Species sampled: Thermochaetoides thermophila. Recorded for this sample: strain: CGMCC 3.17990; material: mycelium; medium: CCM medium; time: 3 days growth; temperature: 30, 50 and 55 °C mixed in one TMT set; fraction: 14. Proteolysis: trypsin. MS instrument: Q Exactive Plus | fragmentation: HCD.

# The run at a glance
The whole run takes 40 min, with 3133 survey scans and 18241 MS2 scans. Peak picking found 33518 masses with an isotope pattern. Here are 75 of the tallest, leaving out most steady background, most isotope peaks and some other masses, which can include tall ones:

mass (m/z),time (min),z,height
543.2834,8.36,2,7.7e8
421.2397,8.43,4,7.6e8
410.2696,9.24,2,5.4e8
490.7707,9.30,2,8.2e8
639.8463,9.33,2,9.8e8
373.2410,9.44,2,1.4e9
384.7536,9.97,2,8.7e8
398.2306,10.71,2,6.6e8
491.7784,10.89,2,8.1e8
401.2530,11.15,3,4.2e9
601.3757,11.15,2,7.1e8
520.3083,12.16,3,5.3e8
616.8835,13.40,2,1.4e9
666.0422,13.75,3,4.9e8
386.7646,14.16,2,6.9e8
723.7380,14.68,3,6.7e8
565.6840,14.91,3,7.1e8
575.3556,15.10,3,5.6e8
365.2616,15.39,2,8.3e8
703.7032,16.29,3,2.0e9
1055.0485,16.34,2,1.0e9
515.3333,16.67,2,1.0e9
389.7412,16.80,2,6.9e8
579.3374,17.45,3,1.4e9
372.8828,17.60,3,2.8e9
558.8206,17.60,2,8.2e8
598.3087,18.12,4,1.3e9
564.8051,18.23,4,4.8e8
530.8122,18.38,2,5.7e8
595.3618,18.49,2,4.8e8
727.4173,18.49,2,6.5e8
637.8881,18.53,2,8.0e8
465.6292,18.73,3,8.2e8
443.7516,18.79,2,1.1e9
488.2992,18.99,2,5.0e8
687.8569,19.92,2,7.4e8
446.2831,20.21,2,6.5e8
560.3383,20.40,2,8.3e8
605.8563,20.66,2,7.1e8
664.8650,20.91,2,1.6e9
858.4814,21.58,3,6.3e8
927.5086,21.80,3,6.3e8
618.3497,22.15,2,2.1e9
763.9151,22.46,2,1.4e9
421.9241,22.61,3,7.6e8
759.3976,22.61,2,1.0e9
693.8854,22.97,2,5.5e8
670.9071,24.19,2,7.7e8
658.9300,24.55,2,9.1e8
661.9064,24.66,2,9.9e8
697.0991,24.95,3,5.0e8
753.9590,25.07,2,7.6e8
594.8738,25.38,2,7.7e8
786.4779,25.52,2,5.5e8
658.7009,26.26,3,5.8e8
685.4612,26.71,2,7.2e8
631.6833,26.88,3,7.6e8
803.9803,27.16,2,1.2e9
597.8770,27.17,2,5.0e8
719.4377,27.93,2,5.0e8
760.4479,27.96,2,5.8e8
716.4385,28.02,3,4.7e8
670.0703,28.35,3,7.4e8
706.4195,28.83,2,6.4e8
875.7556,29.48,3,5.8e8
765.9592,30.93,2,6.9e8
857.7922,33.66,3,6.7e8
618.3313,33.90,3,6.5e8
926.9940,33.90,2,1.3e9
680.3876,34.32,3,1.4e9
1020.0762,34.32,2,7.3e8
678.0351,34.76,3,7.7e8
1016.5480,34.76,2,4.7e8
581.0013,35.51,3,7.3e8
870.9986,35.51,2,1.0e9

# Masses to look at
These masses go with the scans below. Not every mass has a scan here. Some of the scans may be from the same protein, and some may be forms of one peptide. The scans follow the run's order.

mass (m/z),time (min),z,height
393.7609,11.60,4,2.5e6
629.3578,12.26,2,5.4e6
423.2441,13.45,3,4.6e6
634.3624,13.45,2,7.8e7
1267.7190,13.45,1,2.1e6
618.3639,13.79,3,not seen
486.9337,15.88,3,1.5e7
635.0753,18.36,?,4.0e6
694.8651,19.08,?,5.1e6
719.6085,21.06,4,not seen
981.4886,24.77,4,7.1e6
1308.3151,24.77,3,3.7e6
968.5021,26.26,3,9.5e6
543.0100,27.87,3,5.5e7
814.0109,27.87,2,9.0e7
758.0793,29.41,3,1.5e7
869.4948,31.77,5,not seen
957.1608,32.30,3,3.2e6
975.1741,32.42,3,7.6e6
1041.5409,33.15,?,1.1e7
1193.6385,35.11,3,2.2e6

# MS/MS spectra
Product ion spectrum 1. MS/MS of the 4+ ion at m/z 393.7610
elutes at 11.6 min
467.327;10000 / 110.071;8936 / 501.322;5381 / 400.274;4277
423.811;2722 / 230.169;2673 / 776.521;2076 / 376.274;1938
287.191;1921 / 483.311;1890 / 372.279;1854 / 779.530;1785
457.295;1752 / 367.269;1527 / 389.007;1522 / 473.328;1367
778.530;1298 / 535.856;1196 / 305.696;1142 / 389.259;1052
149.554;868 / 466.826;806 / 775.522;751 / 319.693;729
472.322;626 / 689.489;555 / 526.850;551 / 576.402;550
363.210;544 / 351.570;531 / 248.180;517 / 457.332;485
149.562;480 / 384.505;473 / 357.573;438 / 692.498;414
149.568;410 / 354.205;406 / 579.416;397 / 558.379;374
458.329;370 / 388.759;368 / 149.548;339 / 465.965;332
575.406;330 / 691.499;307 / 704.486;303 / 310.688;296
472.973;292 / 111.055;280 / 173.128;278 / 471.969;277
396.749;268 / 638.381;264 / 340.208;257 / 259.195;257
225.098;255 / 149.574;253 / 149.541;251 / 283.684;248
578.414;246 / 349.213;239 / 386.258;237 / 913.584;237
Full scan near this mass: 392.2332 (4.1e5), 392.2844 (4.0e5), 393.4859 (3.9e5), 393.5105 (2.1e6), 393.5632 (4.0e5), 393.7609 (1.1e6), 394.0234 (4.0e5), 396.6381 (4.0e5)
Top candidate: [TMT6plex]-GLTHSLK[TMT6plex]K[TMT6plex] at M+1
Estimated confidence: very high
Runners-up: n/a
Source protein: Uncharacterized protein (CTHT_0046390, G0S9M1, Chaetomium thermophilum)
Explained peaks:
ion	m/z
immonium H	110.071
internal HS	225.098
whole tag	230.169
a1	259.195
b1	287.191
b4-H2O^2	310.688
b4^2	319.693
b5-H2O^2	354.205
y5^3	357.573
b5^2	363.210
y2^2	367.269
a2	372.279
y1	376.274
prec-H2O^4	389.007
prec-H2O^4 isotope	389.259
b2	400.274
y3^2	423.811
y4^2	467.327
a3	473.328
b3-H2O	483.311
b3	501.322
y5-H2O^2	526.850
y5^2	535.856
internal SLK[TMT6plex]	558.379
b4	638.381

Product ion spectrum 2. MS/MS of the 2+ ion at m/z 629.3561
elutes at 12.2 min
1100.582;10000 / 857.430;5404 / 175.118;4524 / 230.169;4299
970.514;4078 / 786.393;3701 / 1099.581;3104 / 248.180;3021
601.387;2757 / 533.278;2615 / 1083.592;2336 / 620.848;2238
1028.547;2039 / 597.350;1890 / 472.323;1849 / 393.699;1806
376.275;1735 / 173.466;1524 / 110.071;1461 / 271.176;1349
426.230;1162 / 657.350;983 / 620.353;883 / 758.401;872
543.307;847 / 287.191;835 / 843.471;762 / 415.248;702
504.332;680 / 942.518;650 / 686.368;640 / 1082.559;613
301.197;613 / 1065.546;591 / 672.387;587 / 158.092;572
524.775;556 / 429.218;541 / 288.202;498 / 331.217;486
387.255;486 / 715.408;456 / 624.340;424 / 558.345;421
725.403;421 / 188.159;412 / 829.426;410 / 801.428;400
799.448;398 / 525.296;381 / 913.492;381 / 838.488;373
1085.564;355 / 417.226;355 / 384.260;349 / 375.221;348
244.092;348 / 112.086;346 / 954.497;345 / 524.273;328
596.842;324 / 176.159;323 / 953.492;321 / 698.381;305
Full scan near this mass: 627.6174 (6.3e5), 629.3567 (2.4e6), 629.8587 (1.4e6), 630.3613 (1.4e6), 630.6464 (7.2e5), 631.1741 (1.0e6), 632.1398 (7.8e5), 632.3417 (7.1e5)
Top candidate: [TMT6plex]-GQQNEAILR
Estimated confidence: very high
Runners-up: n/a
Source protein: III C-methyltransferase-like protein (CTHT_0001170, G0RZ00, Chaetomium thermophilum)
Explained peaks:
ion	m/z
immonium R-NH3	112.086
y1-NH3	158.092
y1	175.118
whole tag	230.169
internal NE	244.092
y2-NH3	271.176
b1	287.191
y2	288.202
y3-NH3	384.260
a2	387.255
b2	415.248
y4	472.323
b3-H2O	525.296
b3	543.307
prec-H2O^2	620.353
prec-NH3^2	620.848
b4	657.350
y6-NH3	698.381
y6	715.408
a5	758.401
b5	786.393
y7	843.471
b6	857.430
a7	942.518
b7-NH3	953.492
y8-NH3	954.497
b7	970.514
b8	1083.592

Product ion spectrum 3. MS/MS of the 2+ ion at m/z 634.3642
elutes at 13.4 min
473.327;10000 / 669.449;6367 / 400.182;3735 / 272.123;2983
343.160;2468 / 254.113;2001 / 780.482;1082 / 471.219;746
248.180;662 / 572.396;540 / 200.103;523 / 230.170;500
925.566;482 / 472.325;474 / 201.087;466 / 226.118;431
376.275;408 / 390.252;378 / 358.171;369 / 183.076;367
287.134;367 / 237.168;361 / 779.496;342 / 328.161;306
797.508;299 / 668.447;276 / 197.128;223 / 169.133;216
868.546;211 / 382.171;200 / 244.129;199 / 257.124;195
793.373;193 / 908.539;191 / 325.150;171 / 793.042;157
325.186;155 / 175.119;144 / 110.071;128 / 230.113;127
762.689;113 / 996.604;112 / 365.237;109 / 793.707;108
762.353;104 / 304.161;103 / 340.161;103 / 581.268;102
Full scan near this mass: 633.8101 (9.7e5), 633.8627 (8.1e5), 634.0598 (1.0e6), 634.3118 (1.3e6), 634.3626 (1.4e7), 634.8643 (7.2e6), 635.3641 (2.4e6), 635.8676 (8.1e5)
Top candidate: [Acetyl]-ASAAGAQPVPK[TMT6plex]
Estimated confidence: very high
Runners-up: n/a
Source protein: Methylenetetrahydrofolate dehydrogenase [NAD(+)] (CTHT_0009210, G0S093, Chaetomium thermophilum)
Explained peaks:
ion	m/z
internal PV-CO	169.133
b2-H2O	183.076
internal PV	197.128
internal AQ	200.103
b2	201.087
internal QP	226.118
internal SAA	230.113
whole tag	230.170
a3	244.129
b3-H2O	254.113
internal GAQ	257.124
b3	272.123
internal SAAG	287.134
b4-H2O	325.150
internal QPV	325.186
internal AGAQ	328.161
b4	343.160
y1	376.275
b5-H2O	382.171
b5	400.182
b6	471.219
y2	473.327
y3	572.396
b7-H2O	581.268
y4	669.449
y5-NH3	780.482
y5	797.508
y6	868.546
y7-NH3	908.539
y7	925.566
y8	996.604

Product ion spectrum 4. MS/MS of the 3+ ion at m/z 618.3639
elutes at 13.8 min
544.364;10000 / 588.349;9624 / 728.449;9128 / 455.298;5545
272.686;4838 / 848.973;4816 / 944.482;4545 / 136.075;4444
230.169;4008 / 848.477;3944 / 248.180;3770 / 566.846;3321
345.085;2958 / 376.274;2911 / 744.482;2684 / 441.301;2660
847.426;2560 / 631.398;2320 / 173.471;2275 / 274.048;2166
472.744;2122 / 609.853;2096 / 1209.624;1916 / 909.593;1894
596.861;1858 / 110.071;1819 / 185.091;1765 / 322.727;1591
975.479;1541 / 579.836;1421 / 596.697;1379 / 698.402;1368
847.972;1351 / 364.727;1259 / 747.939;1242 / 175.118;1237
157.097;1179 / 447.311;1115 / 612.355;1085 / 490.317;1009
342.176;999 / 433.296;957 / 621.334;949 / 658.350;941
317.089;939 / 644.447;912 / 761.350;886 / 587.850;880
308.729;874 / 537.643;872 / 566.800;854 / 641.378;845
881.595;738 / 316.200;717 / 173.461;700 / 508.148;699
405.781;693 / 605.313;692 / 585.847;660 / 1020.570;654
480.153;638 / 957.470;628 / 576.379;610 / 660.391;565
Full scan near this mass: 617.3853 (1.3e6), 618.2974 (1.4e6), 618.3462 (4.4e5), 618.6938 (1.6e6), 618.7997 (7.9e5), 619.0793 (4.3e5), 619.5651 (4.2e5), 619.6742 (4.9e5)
Top candidate: [TMT6plex]-GK[TMT6plex]PPAPPEYVPSR
Estimated confidence: high
Runners-up: n/a
Source protein: III C-methyltransferase-like protein (CTHT_0001170, G0RZ00, Chaetomium thermophilum)
Explained peaks:
ion	m/z
immonium Y	136.075
y1	175.118
whole tag	230.169
b2^2	322.727
y3-NH3	342.176
b5^2	455.298
y8^2	472.744
y11^2	605.313
prec-H2O^3	612.355
y5	621.334
b2	644.447
b9^2	698.402
b10^2	747.939
y7	847.426
a5	881.595
b5	909.593
y8	944.482
y11	1209.624

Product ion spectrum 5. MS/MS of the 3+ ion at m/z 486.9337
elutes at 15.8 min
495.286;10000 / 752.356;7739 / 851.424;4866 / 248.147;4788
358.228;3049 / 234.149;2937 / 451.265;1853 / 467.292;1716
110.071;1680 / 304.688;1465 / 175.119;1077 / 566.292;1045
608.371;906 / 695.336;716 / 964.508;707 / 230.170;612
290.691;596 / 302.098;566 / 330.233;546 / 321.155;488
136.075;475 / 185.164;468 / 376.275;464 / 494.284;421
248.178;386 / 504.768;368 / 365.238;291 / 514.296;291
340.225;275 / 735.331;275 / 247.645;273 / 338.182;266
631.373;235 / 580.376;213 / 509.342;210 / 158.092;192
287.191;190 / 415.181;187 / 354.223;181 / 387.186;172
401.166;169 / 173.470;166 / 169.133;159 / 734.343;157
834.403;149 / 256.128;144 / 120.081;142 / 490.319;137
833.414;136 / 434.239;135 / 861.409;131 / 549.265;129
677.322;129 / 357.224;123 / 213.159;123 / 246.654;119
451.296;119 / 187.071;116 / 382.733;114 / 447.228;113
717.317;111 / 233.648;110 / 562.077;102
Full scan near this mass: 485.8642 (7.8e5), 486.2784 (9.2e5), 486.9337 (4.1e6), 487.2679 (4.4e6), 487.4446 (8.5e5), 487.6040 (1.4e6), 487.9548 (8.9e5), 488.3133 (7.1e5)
Top candidate: [TMT6plex]-GAHLVGEDLYR
Estimated confidence: very high
Runners-up: n/a
Source protein: Cullin-1 (CTHT_0039150, G0S3W8, Chaetomium thermophilum)
Explained peaks:
ion	m/z
immonium H	110.071
immonium Y	136.075
y1-NH3	158.092
y1	175.119
internal LV-CO	185.164
internal GE	187.071
internal LV	213.159
whole tag	230.170
b3^2	248.147
b1	287.191
internal GED	302.098
b4^2	304.688
y2-NH3	321.155
a2	330.233
y2	338.182
b5^2	354.223
b2	358.228
b6^2	382.733
internal VGED	401.166
internal GEDL	415.181
y3-NH3	434.239
y3	451.265
a3	467.292
b3	495.286
b8^2	504.768
y4-NH3	549.265
y4	566.292
a4	580.376
b4	608.371
y5-H2O	677.322
y5	695.336
y6-H2O	734.343
y6-NH3	735.331
y6	752.356
y7-H2O	833.414
y7-NH3	834.403
y7	851.424
y8	964.508

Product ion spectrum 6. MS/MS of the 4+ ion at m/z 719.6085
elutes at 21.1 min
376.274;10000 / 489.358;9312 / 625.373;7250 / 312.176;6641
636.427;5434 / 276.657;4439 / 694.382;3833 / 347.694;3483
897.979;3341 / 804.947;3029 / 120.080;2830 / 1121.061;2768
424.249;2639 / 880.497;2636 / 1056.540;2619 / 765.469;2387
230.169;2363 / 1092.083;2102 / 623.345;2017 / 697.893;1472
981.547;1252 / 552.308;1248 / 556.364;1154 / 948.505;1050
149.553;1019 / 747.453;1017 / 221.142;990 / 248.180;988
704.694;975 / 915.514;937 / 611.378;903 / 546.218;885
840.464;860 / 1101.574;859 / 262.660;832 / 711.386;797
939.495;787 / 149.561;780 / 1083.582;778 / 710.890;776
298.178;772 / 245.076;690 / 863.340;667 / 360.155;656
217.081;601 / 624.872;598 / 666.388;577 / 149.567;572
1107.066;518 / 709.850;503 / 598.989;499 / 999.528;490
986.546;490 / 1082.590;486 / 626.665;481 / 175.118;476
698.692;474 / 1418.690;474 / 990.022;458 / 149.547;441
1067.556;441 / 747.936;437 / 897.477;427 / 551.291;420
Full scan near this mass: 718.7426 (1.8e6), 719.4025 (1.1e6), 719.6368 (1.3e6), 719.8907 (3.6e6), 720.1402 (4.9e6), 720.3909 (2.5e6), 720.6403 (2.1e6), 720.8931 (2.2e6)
Top candidate: unassigned
Part of the spectrum fits: [TMT6plex]-GHQAAPTK[TMT6plex]PFDADTTDEFLK[TMT6plex] (4+, m/z 719.89): y1 376.274, b2 424.249, y2 489.358, b3 552.308, b4 623.345, y3 636.427, b5 694.382, y4 765.469, y5 880.497, y6 981.547, y7 1082.590

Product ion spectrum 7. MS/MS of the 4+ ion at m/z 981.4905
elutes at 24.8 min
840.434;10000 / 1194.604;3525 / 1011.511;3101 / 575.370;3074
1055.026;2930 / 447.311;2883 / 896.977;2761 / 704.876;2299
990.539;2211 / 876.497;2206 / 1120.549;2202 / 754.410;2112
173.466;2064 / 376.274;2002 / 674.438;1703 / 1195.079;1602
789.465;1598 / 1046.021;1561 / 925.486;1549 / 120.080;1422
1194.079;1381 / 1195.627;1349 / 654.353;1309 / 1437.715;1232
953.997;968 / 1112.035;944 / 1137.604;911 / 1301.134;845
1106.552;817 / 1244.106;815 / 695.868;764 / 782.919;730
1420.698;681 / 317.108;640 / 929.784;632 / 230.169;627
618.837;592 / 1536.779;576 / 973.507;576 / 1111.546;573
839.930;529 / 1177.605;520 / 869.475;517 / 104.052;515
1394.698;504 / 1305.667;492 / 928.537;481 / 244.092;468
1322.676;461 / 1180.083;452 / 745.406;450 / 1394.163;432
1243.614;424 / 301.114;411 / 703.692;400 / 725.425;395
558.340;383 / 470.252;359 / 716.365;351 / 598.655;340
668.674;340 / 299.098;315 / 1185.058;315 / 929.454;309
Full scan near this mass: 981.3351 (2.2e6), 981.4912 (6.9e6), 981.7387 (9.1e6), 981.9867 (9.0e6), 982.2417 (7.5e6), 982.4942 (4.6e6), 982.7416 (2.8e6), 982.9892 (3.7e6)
Top candidate: [TMT6plex]-GGPQRPGQTGAATVGDIGGDSMFVDQGFNSDVQAK[TMT6plex]
Estimated confidence: very high
Runners-up: n/a
Source protein: Uncharacterized protein (CTHT_0033440, G0S5S4, Chaetomium thermophilum)
Explained peaks:
ion	m/z
immonium M	104.052
immonium F	120.080
whole tag	230.169
internal DQ	244.092
internal NSD-H2O	299.098
internal DQG	301.114
internal NSD	317.108
y1	376.274
y2	447.311
y3-NH3	558.340
y3	575.370
b11^2	618.837
b12^2	654.353
y4	674.438
b13-H2O^2	695.868
b13^2	704.876
b5	725.425
b14-H2O^2	745.406
b14^2	754.410
b15^2	782.919
y5	789.465
b16^2	840.434
y6	876.497
b17^2	896.977
b18^2	925.486
b19^2	953.997
y7-NH3	973.507
y7	990.539
b20^2	1011.511
b21-H2O^2	1046.021
b21^2	1055.026
b22-H2O^2	1111.546
b22-NH3^2	1112.035
b22^2	1120.549
y8	1137.604
y9-NH3	1177.605
b23^2	1194.079
b24^2	1243.614
b24^2 isotope	1244.106
b25^2	1301.134
y10-NH3	1305.667
y10	1322.676
y11-NH3	1420.698
y11	1437.715
y12	1536.779

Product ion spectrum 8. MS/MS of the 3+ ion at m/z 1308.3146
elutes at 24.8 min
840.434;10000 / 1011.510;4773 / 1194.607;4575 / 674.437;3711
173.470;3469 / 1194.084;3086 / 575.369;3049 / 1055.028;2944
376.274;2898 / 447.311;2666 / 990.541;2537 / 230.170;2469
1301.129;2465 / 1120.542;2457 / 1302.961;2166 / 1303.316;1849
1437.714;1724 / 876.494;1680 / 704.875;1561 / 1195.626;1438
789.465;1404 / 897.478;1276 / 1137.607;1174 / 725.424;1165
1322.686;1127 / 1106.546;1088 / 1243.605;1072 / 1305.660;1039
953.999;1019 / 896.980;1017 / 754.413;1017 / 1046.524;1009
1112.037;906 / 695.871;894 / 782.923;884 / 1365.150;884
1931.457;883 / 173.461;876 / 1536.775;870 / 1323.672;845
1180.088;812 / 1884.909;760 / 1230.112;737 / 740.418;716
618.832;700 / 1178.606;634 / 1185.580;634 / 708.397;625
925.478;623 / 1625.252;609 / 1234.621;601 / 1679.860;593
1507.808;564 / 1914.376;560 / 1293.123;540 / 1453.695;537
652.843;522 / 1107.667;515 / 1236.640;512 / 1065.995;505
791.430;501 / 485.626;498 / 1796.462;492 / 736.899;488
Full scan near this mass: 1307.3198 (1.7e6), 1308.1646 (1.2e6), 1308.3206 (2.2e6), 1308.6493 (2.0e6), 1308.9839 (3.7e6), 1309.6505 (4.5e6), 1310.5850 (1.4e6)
The same neutral mass as scan 7, at another charge and at about the same time. Shared peaks include that scan's y4, y5, y6, y7, y8, y10, y11 and y12.
Top candidate: [TMT6plex]-GGPQRPGQTGAATVGDIGGDSMFVDQGFNSDVQAK[TMT6plex]
Estimated confidence: very high
Runners-up: n/a
Source protein: Uncharacterized protein (CTHT_0033440, G0S5S4, Chaetomium thermophilum)
Explained peaks:
ion	m/z
whole tag	230.170
y1	376.274
y2	447.311
y3	575.369
b11^2	618.832
y10-H2O^2	652.843
y4	674.437
b13-H2O^2	695.871
b13^2	704.875
b5-NH3	708.397
b5	725.424
b14^2	754.413
b15^2	782.923
y5	789.465
b16^2	840.434
y6	876.494
b17^2	896.980
b17^2 isotope	897.478
b18^2	925.478
b19^2	953.999
y7	990.541
b20^2	1011.510
b21-NH3^2	1046.524
b21^2	1055.028
y18^2	1065.995
b22-NH3^2	1112.037
b22^2	1120.542
y8	1137.607
b23-NH3^2	1185.580
b23^2	1194.084
b24-H2O^2	1234.621
b24^2	1243.605
b25^2	1301.129
y10-NH3	1305.660
y10	1322.686
b26^2	1365.150
y11	1437.714
b14	1507.808
y12	1536.775
b31^2	1625.252
b16	1679.860
y15-NH3	1884.909

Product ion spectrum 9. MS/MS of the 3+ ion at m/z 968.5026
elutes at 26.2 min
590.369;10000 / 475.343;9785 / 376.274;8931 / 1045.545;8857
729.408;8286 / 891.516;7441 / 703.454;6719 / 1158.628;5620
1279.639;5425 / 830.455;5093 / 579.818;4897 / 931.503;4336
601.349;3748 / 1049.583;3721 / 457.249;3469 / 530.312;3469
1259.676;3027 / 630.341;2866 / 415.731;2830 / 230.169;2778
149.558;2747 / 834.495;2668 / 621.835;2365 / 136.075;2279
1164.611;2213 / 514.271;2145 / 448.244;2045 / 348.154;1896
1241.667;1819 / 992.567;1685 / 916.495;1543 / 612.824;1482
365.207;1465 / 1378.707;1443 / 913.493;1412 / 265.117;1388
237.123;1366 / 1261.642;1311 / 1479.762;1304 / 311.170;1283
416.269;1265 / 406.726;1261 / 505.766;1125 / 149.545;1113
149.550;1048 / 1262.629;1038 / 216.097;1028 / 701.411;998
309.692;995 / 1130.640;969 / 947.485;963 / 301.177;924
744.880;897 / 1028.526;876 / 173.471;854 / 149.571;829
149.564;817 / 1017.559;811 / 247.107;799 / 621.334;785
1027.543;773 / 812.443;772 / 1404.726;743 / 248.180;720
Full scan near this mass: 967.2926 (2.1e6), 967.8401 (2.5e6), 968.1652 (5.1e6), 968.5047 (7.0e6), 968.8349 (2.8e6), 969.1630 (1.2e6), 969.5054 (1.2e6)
Top candidate: [TMT6plex]-SVNAQTTNITYTVDDGTGMIDVK[TMT6plex] at M+2
Estimated confidence: very high
Runners-up: n/a
Source protein: Uncharacterized protein (CTHT_0033440, G0S5S4, Chaetomium thermophilum)
Explained peaks:
ion	m/z
immonium Y	136.075
internal TN	216.097
whole tag	230.169
internal TY-CO	237.123
internal TY-H2O	247.107
internal TY	265.117
y1	376.274
b2	416.269
y2	475.343
b3	530.312
y3	590.369
b4	601.349
a5	701.411
y4	703.454
b5	729.408
b6-H2O	812.443
b6	830.455
y5	834.495
y6	891.516
b7-H2O	913.493
b7	931.503
y7	992.567
b8-H2O	1027.543
b8-NH3	1028.526
b8	1045.545
y8	1049.583
a9	1130.640
b9	1158.628
y9	1164.611
b10-H2O	1241.667
b10	1259.676
y10	1279.639
y11	1378.707
b11-H2O	1404.726
y12	1479.762

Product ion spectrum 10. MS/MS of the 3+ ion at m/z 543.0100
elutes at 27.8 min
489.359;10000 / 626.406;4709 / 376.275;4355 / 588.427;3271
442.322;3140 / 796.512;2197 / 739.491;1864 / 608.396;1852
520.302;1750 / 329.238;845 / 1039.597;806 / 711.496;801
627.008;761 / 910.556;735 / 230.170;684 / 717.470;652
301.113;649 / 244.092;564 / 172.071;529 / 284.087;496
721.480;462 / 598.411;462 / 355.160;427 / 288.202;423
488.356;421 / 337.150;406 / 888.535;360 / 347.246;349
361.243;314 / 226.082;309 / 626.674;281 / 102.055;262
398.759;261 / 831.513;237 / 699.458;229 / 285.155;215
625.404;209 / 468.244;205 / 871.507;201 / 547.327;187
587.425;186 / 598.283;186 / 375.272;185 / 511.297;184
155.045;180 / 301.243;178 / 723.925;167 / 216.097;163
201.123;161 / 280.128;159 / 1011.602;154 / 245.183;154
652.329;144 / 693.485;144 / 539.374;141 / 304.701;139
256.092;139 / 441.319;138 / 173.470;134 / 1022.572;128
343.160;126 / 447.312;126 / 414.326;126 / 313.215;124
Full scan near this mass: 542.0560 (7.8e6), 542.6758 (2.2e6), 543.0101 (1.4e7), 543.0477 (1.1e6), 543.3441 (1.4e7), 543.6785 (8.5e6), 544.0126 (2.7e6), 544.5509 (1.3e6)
Top candidate: [TMT6plex]-VLPSIGNEVLK[TMT6plex]
Estimated confidence: very high
Runners-up: n/a
Source protein: Prohibitin (CTHT_0063420, G0SEE1, Chaetomium thermophilum)
Explained peaks:
ion	m/z
immonium E	102.055
internal GN	172.071
internal SI	201.123
internal NE-CO	216.097
internal NE-H2O	226.082
whole tag	230.170
internal NE	244.092
y2^2	245.183
internal IGN	285.155
internal GNE	301.113
a1	301.243
b1	329.238
internal NEV	343.160
y1	376.275
a2	414.326
b2	442.322
y2	489.359
b3	539.374
y3	588.427
internal PSIGNE	598.283
a4	598.411
b4-H2O	608.396
b4	626.406
y4-H2O	699.458
a5	711.496
y4	717.470
b5-H2O	721.480
b5	739.491
b6	796.512
y5	831.513
y6-NH3	871.507
y6	888.535
b7	910.556
a8	1011.602
b8-NH3	1022.572
b8	1039.597

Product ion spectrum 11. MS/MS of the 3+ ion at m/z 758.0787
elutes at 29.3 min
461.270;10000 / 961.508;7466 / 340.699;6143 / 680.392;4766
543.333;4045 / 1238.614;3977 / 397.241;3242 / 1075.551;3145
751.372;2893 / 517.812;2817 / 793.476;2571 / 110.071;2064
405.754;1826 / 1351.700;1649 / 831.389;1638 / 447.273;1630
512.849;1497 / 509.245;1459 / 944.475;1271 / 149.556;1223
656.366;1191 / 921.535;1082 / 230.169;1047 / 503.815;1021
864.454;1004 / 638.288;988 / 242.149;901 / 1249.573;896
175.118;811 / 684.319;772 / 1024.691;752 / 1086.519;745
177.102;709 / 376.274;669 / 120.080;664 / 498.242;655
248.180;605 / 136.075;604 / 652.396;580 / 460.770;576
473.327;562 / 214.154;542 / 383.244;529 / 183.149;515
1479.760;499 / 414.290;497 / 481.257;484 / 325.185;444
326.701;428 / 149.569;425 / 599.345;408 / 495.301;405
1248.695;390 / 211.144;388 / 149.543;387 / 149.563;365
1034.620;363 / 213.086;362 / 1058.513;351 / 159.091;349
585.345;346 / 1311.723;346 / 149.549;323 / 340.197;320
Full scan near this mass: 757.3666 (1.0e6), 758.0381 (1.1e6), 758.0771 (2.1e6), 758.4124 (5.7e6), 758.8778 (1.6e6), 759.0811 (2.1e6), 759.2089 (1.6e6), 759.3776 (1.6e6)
Top candidate: [TMT6plex]-ALEHLQIYNPILEYGNR
Estimated confidence: very high
Runners-up: n/a
Source protein: Methylenetetrahydrofolate dehydrogenase [NAD(+)] (CTHT_0009210, G0S093, Chaetomium thermophilum)
Explained peaks:
ion	m/z
immonium H	110.071
immonium Y	136.075
y1	175.118
internal PI-CO	183.149
internal PI	211.144
internal LQ-CO	214.154
whole tag	230.169
internal LQ	242.149
internal NPI	325.185
b4^2	340.699
b5^2	397.241
b2	414.290
b6^2	461.270
y8^2	481.257
y4	509.245
b7^2	517.812
b3	543.333
b8^2	599.345
y5	638.288
a4	652.396
b9^2	656.366
b4	680.392
y6	751.372
b5	793.476
y7	864.454
b6	921.535
y8-NH3	944.475
y8	961.508
b7	1034.620
y9	1075.551
y10	1238.614
b9	1311.723
y11	1351.700
y12	1479.760

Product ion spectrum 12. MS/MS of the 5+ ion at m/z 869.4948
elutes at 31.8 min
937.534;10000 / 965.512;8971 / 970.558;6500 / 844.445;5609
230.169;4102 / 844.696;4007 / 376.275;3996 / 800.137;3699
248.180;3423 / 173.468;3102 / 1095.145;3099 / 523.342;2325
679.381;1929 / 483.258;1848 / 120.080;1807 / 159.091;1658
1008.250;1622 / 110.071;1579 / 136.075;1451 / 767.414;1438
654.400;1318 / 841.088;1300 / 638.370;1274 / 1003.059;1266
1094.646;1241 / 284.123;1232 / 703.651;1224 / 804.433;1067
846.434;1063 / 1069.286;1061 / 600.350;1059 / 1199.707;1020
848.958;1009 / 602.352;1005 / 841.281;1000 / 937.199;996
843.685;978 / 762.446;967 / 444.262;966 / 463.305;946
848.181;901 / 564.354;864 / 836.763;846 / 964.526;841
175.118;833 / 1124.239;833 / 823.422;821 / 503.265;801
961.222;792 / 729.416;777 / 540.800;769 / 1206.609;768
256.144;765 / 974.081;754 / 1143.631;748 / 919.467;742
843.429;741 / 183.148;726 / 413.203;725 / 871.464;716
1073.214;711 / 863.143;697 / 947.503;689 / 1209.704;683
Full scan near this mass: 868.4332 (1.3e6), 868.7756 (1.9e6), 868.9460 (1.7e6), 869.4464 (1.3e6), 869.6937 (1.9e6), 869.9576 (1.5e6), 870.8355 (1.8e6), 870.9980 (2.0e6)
Top candidate: [TMT6plex]-HQVHDK[TMT6plex]PGWGLK[TMT6plex]DVLPLSDVIISGVPTEDFK[TMT6plex]
Estimated confidence: high
Runners-up: n/a
Source protein: Methylenetetrahydrofolate dehydrogenase [NAD(+)] (CTHT_0009210, G0S093, Chaetomium thermophilum)
Explained peaks:
ion	m/z
immonium H	110.071
immonium F	120.080
immonium W	159.091
whole tag	230.169
y1	376.275
internal PLSD	413.203
y6^2	483.258
y2	523.342
b6^2	602.352
y3	638.370
b8^2	679.381
b13^3	729.416
b14^3	762.446
y4	767.414
b15^3	800.137
b5	846.434
b11-NH3^2	848.958
b19^3	937.534
y6-H2O	947.503
y16-H2O^2	964.526
y6	965.512
b20^3	970.558
b21^3	1008.250
b15^2	1199.707

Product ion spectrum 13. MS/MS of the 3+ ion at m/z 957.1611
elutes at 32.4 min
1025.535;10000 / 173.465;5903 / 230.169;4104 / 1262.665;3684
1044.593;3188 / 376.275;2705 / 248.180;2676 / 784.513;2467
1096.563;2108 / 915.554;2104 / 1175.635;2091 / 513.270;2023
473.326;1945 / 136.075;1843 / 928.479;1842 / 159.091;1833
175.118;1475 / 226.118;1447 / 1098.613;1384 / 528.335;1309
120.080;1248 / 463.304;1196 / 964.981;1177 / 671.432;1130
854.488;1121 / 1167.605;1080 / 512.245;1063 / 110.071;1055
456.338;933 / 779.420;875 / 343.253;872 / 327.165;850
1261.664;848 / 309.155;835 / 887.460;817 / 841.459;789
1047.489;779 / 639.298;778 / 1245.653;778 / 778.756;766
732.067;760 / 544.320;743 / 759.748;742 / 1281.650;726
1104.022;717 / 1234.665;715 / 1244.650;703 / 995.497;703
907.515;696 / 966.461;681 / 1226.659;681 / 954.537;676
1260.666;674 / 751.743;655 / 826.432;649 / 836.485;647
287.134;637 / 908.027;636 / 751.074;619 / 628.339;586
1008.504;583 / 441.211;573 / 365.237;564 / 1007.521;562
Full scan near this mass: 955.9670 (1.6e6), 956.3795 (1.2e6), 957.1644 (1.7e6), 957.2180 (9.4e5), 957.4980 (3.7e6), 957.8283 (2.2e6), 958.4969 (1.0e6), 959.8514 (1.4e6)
Top candidate: [TMT6plex]-IISQLMEMSPQTNAAPPASEAAINR
Estimated confidence: very high
Runners-up: n/a
Source protein: RING-type E3 ubiquitin transferase (CTHT_0029990, G0S8I3, Chaetomium thermophilum)
Explained peaks:
ion	m/z
y1	175.118
internal PQ	226.118
whole tag	230.169
internal TNA	287.134
internal PQT-H2O	309.155
internal PQT	327.165
b1	343.253
internal PQTN	441.211
b2	456.338
internal PQTNA	512.245
y10^2	513.270
y5	544.320
b4	671.432
b5	784.513
b6	915.554
y9	928.479
y10-H2O	1007.521
y10-NH3	1008.504
y10	1025.535
b7	1044.593
y11	1096.563
y12	1167.605
b8	1175.635
a9	1234.665
b9-H2O	1244.650
b9-NH3	1245.653
b9	1262.665
y13	1281.650

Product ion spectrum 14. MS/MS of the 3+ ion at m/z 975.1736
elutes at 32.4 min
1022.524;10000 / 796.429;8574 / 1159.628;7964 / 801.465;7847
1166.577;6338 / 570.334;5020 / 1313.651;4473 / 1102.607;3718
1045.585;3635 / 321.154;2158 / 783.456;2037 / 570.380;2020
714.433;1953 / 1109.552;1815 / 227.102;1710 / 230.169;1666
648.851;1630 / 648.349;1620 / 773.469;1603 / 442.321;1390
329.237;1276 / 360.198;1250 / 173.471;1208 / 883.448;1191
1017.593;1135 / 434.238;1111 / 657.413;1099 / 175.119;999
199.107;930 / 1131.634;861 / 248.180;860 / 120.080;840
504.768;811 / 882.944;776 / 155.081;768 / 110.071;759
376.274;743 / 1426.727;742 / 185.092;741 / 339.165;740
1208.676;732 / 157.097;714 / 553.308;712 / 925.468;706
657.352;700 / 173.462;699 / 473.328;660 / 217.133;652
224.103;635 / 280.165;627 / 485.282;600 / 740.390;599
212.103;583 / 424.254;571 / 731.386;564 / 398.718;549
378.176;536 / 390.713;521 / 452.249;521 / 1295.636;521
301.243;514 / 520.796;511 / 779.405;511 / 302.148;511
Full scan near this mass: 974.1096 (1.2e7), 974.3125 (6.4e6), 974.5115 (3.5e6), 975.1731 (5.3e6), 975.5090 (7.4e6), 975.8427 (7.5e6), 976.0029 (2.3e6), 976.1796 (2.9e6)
Top candidate: [TMT6plex]-VLQSGSPFGGPGPSLFGSPEPEPLGGAR
Estimated confidence: very high
Runners-up: n/a
Source protein: RING-type E3 ubiquitin transferase (CTHT_0029990, G0S8I3, Chaetomium thermophilum)
Explained peaks:
ion	m/z
immonium F	120.080
internal GP	155.081
internal SP-CO	157.097
y1	175.119
internal SP	185.092
internal PE-CO	199.107
internal GGP	212.103
internal PE	227.102
whole tag	230.169
a1	301.243
internal PFG	302.148
b1	329.237
internal PGPS	339.165
y4	360.198
y8^2	398.718
b2	442.321
internal PGPSL	452.249
y6-NH3	553.308
y6	570.334
b3	570.380
b4	657.413
b5	714.433
a6	773.469
y8-NH3	779.405
b6-H2O	783.456
y8	796.429
b6	801.465
y18^2	882.944
y18^2 isotope	883.448
y9	925.468
a8	1017.593
y10	1022.524
b8	1045.585
b9	1102.607
y11	1109.552
a10	1131.634
b10	1159.628
y12	1166.577
y13-H2O	1295.636
y13	1313.651
y14	1426.727

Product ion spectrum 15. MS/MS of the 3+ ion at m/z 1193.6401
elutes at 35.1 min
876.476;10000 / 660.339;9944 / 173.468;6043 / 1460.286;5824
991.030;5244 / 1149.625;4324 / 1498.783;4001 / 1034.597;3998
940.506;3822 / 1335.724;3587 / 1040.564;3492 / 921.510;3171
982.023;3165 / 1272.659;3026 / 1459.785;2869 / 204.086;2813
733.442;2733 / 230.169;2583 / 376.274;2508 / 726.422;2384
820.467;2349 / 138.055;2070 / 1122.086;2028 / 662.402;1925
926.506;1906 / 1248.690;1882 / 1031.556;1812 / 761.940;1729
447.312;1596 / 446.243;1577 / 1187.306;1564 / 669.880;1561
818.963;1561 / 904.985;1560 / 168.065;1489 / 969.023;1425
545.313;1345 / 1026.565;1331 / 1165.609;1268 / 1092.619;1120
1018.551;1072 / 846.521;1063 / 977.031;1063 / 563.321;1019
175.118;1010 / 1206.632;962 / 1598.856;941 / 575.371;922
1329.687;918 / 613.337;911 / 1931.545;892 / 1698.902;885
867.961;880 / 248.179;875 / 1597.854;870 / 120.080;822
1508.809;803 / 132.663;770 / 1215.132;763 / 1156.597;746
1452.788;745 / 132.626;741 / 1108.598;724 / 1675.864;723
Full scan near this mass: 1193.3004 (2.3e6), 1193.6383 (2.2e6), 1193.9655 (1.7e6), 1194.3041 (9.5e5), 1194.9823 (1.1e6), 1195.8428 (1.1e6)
Top candidate: [TMT6plex]-SEVN[Deamidated]GRPLAALLANDGATVYSVDITGVQLFTR at M+1
Estimated confidence: high
Runners-up: n/a
Source protein: Methylenetetrahydrofolate dehydrogenase [NAD(+)] (CTHT_0009210, G0S093, Chaetomium thermophilum)
Explained peaks:
ion	m/z
immonium F	120.080
y1	175.118
whole tag	230.169
b2	446.243
b3	545.313
b10^2	613.337
b4	660.339
b11^2	669.880
b12^2	726.422
b13^2	761.940
b14^2	818.963
y7	820.467
b15-NH3^2	867.961
b15^2	876.476
b16^2	904.985
y8	921.510
b17^2	940.506
b18-H2O^2	982.023
b18^2	991.030
b19-H2O^2	1031.556
y9	1034.597
b19^2	1040.564
b20^2	1122.086
y10	1149.625
b21-H2O^2	1156.597
b21^2	1165.609
prec-H2O^3	1187.306
b22-NH3^2	1206.632
y11	1248.690
b23^2	1272.659
y12	1335.724
y28^2	1459.785
y28^2 isotope	1460.286
y13	1498.783
y14	1597.854
y14 isotope	1598.856
y15	1698.902

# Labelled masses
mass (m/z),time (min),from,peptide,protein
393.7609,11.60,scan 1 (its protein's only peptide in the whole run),[TMT6plex]-GLTHSLK[TMT6plex]K[TMT6plex] at M+1,Uncharacterized protein (G0S9M1) (rests on one peptide)
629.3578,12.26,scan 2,[TMT6plex]-GQQNEAILR,III C-methyltransferase-like protein (G0RZ00)
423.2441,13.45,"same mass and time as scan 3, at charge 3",[Acetyl]-ASAAGAQPVPK[TMT6plex],Methylenetetrahydrofolate dehydrogenase [NAD(+)] (G0S093)
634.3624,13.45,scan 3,[Acetyl]-ASAAGAQPVPK[TMT6plex],Methylenetetrahydrofolate dehydrogenase [NAD(+)] (G0S093)
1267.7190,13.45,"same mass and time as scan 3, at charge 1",[Acetyl]-ASAAGAQPVPK[TMT6plex],Methylenetetrahydrofolate dehydrogenase [NAD(+)] (G0S093)
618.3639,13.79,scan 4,[TMT6plex]-GK[TMT6plex]PPAPPEYVPSR,III C-methyltransferase-like protein (G0RZ00)
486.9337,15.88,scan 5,[TMT6plex]-GAHLVGEDLYR,Cullin-1 (G0S3W8)
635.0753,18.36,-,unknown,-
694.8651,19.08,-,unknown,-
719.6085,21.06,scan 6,unknown,-
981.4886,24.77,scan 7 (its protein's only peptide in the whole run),[TMT6plex]-GGPQRPGQTGAATVGDIGGDSMFVDQGFNSDVQAK[TMT6plex],Uncharacterized protein (G0S5S4) (rests on one peptide)
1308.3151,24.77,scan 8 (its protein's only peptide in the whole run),[TMT6plex]-GGPQRPGQTGAATVGDIGGDSMFVDQGFNSDVQAK[TMT6plex],Uncharacterized protein (G0S5S4) (rests on one peptide)
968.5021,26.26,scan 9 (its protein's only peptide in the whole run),[TMT6plex]-SVNAQTTNITYTVDDGTGMIDVK[TMT6plex] at M+2,Uncharacterized protein (G0S5S4) (rests on one peptide)
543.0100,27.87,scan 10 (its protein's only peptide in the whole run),[TMT6plex]-VLPSIGNEVLK[TMT6plex],Prohibitin (G0SEE1) (rests on one peptide)
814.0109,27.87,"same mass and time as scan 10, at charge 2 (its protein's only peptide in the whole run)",[TMT6plex]-VLPSIGNEVLK[TMT6plex],Prohibitin (G0SEE1) (rests on one peptide)
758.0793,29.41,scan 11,[TMT6plex]-ALEHLQIYNPILEYGNR,Methylenetetrahydrofolate dehydrogenase [NAD(+)] (G0S093)
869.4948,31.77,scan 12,[TMT6plex]-HQVHDK[TMT6plex]PGWGLK[TMT6plex]DVLPLSDVIISGVPTEDFK[TMT6plex],Methylenetetrahydrofolate dehydrogenase [NAD(+)] (G0S093)
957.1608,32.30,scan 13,[TMT6plex]-IISQLMEMSPQTNAAPPASEAAINR,RING-type E3 ubiquitin transferase (G0S8I3)
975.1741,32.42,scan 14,[TMT6plex]-VLQSGSPFGGPGPSLFGSPEPEPLGGAR,RING-type E3 ubiquitin transferase (G0S8I3)
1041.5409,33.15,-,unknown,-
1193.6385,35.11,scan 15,[TMT6plex]-SEVN[Deamidated]GRPLAALLANDGATVYSVDITGVQLFTR at M+1,Methylenetetrahydrofolate dehydrogenase [NAD(+)] (G0S093)

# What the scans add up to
- Scans 2 and 4: 2 peptides of III C-methyltransferase-like protein (CTHT_0001170, G0RZ00, Chaetomium thermophilum). These scans cover residues 300-308 and 480-492 of its 613 residues.
- Scans 3, 11, 12 and 15: 4 peptides of Methylenetetrahydrofolate dehydrogenase [NAD(+)] (CTHT_0009210, G0S093, Chaetomium thermophilum). These scans cover residues 2-12, 168-184, 196-227 and 236-266 of its 343 residues.
- Scans 7, 8 and 9: 2 peptides of Uncharacterized protein (CTHT_0033440, G0S5S4, Chaetomium thermophilum). These scans cover residues 78-100 and 170-204 of its 273 residues.
- Scans 13 and 14: 2 peptides of RING-type E3 ubiquitin transferase (CTHT_0029990, G0S8I3, Chaetomium thermophilum). These scans cover residues 144-171 and 373-397 of its 637 residues.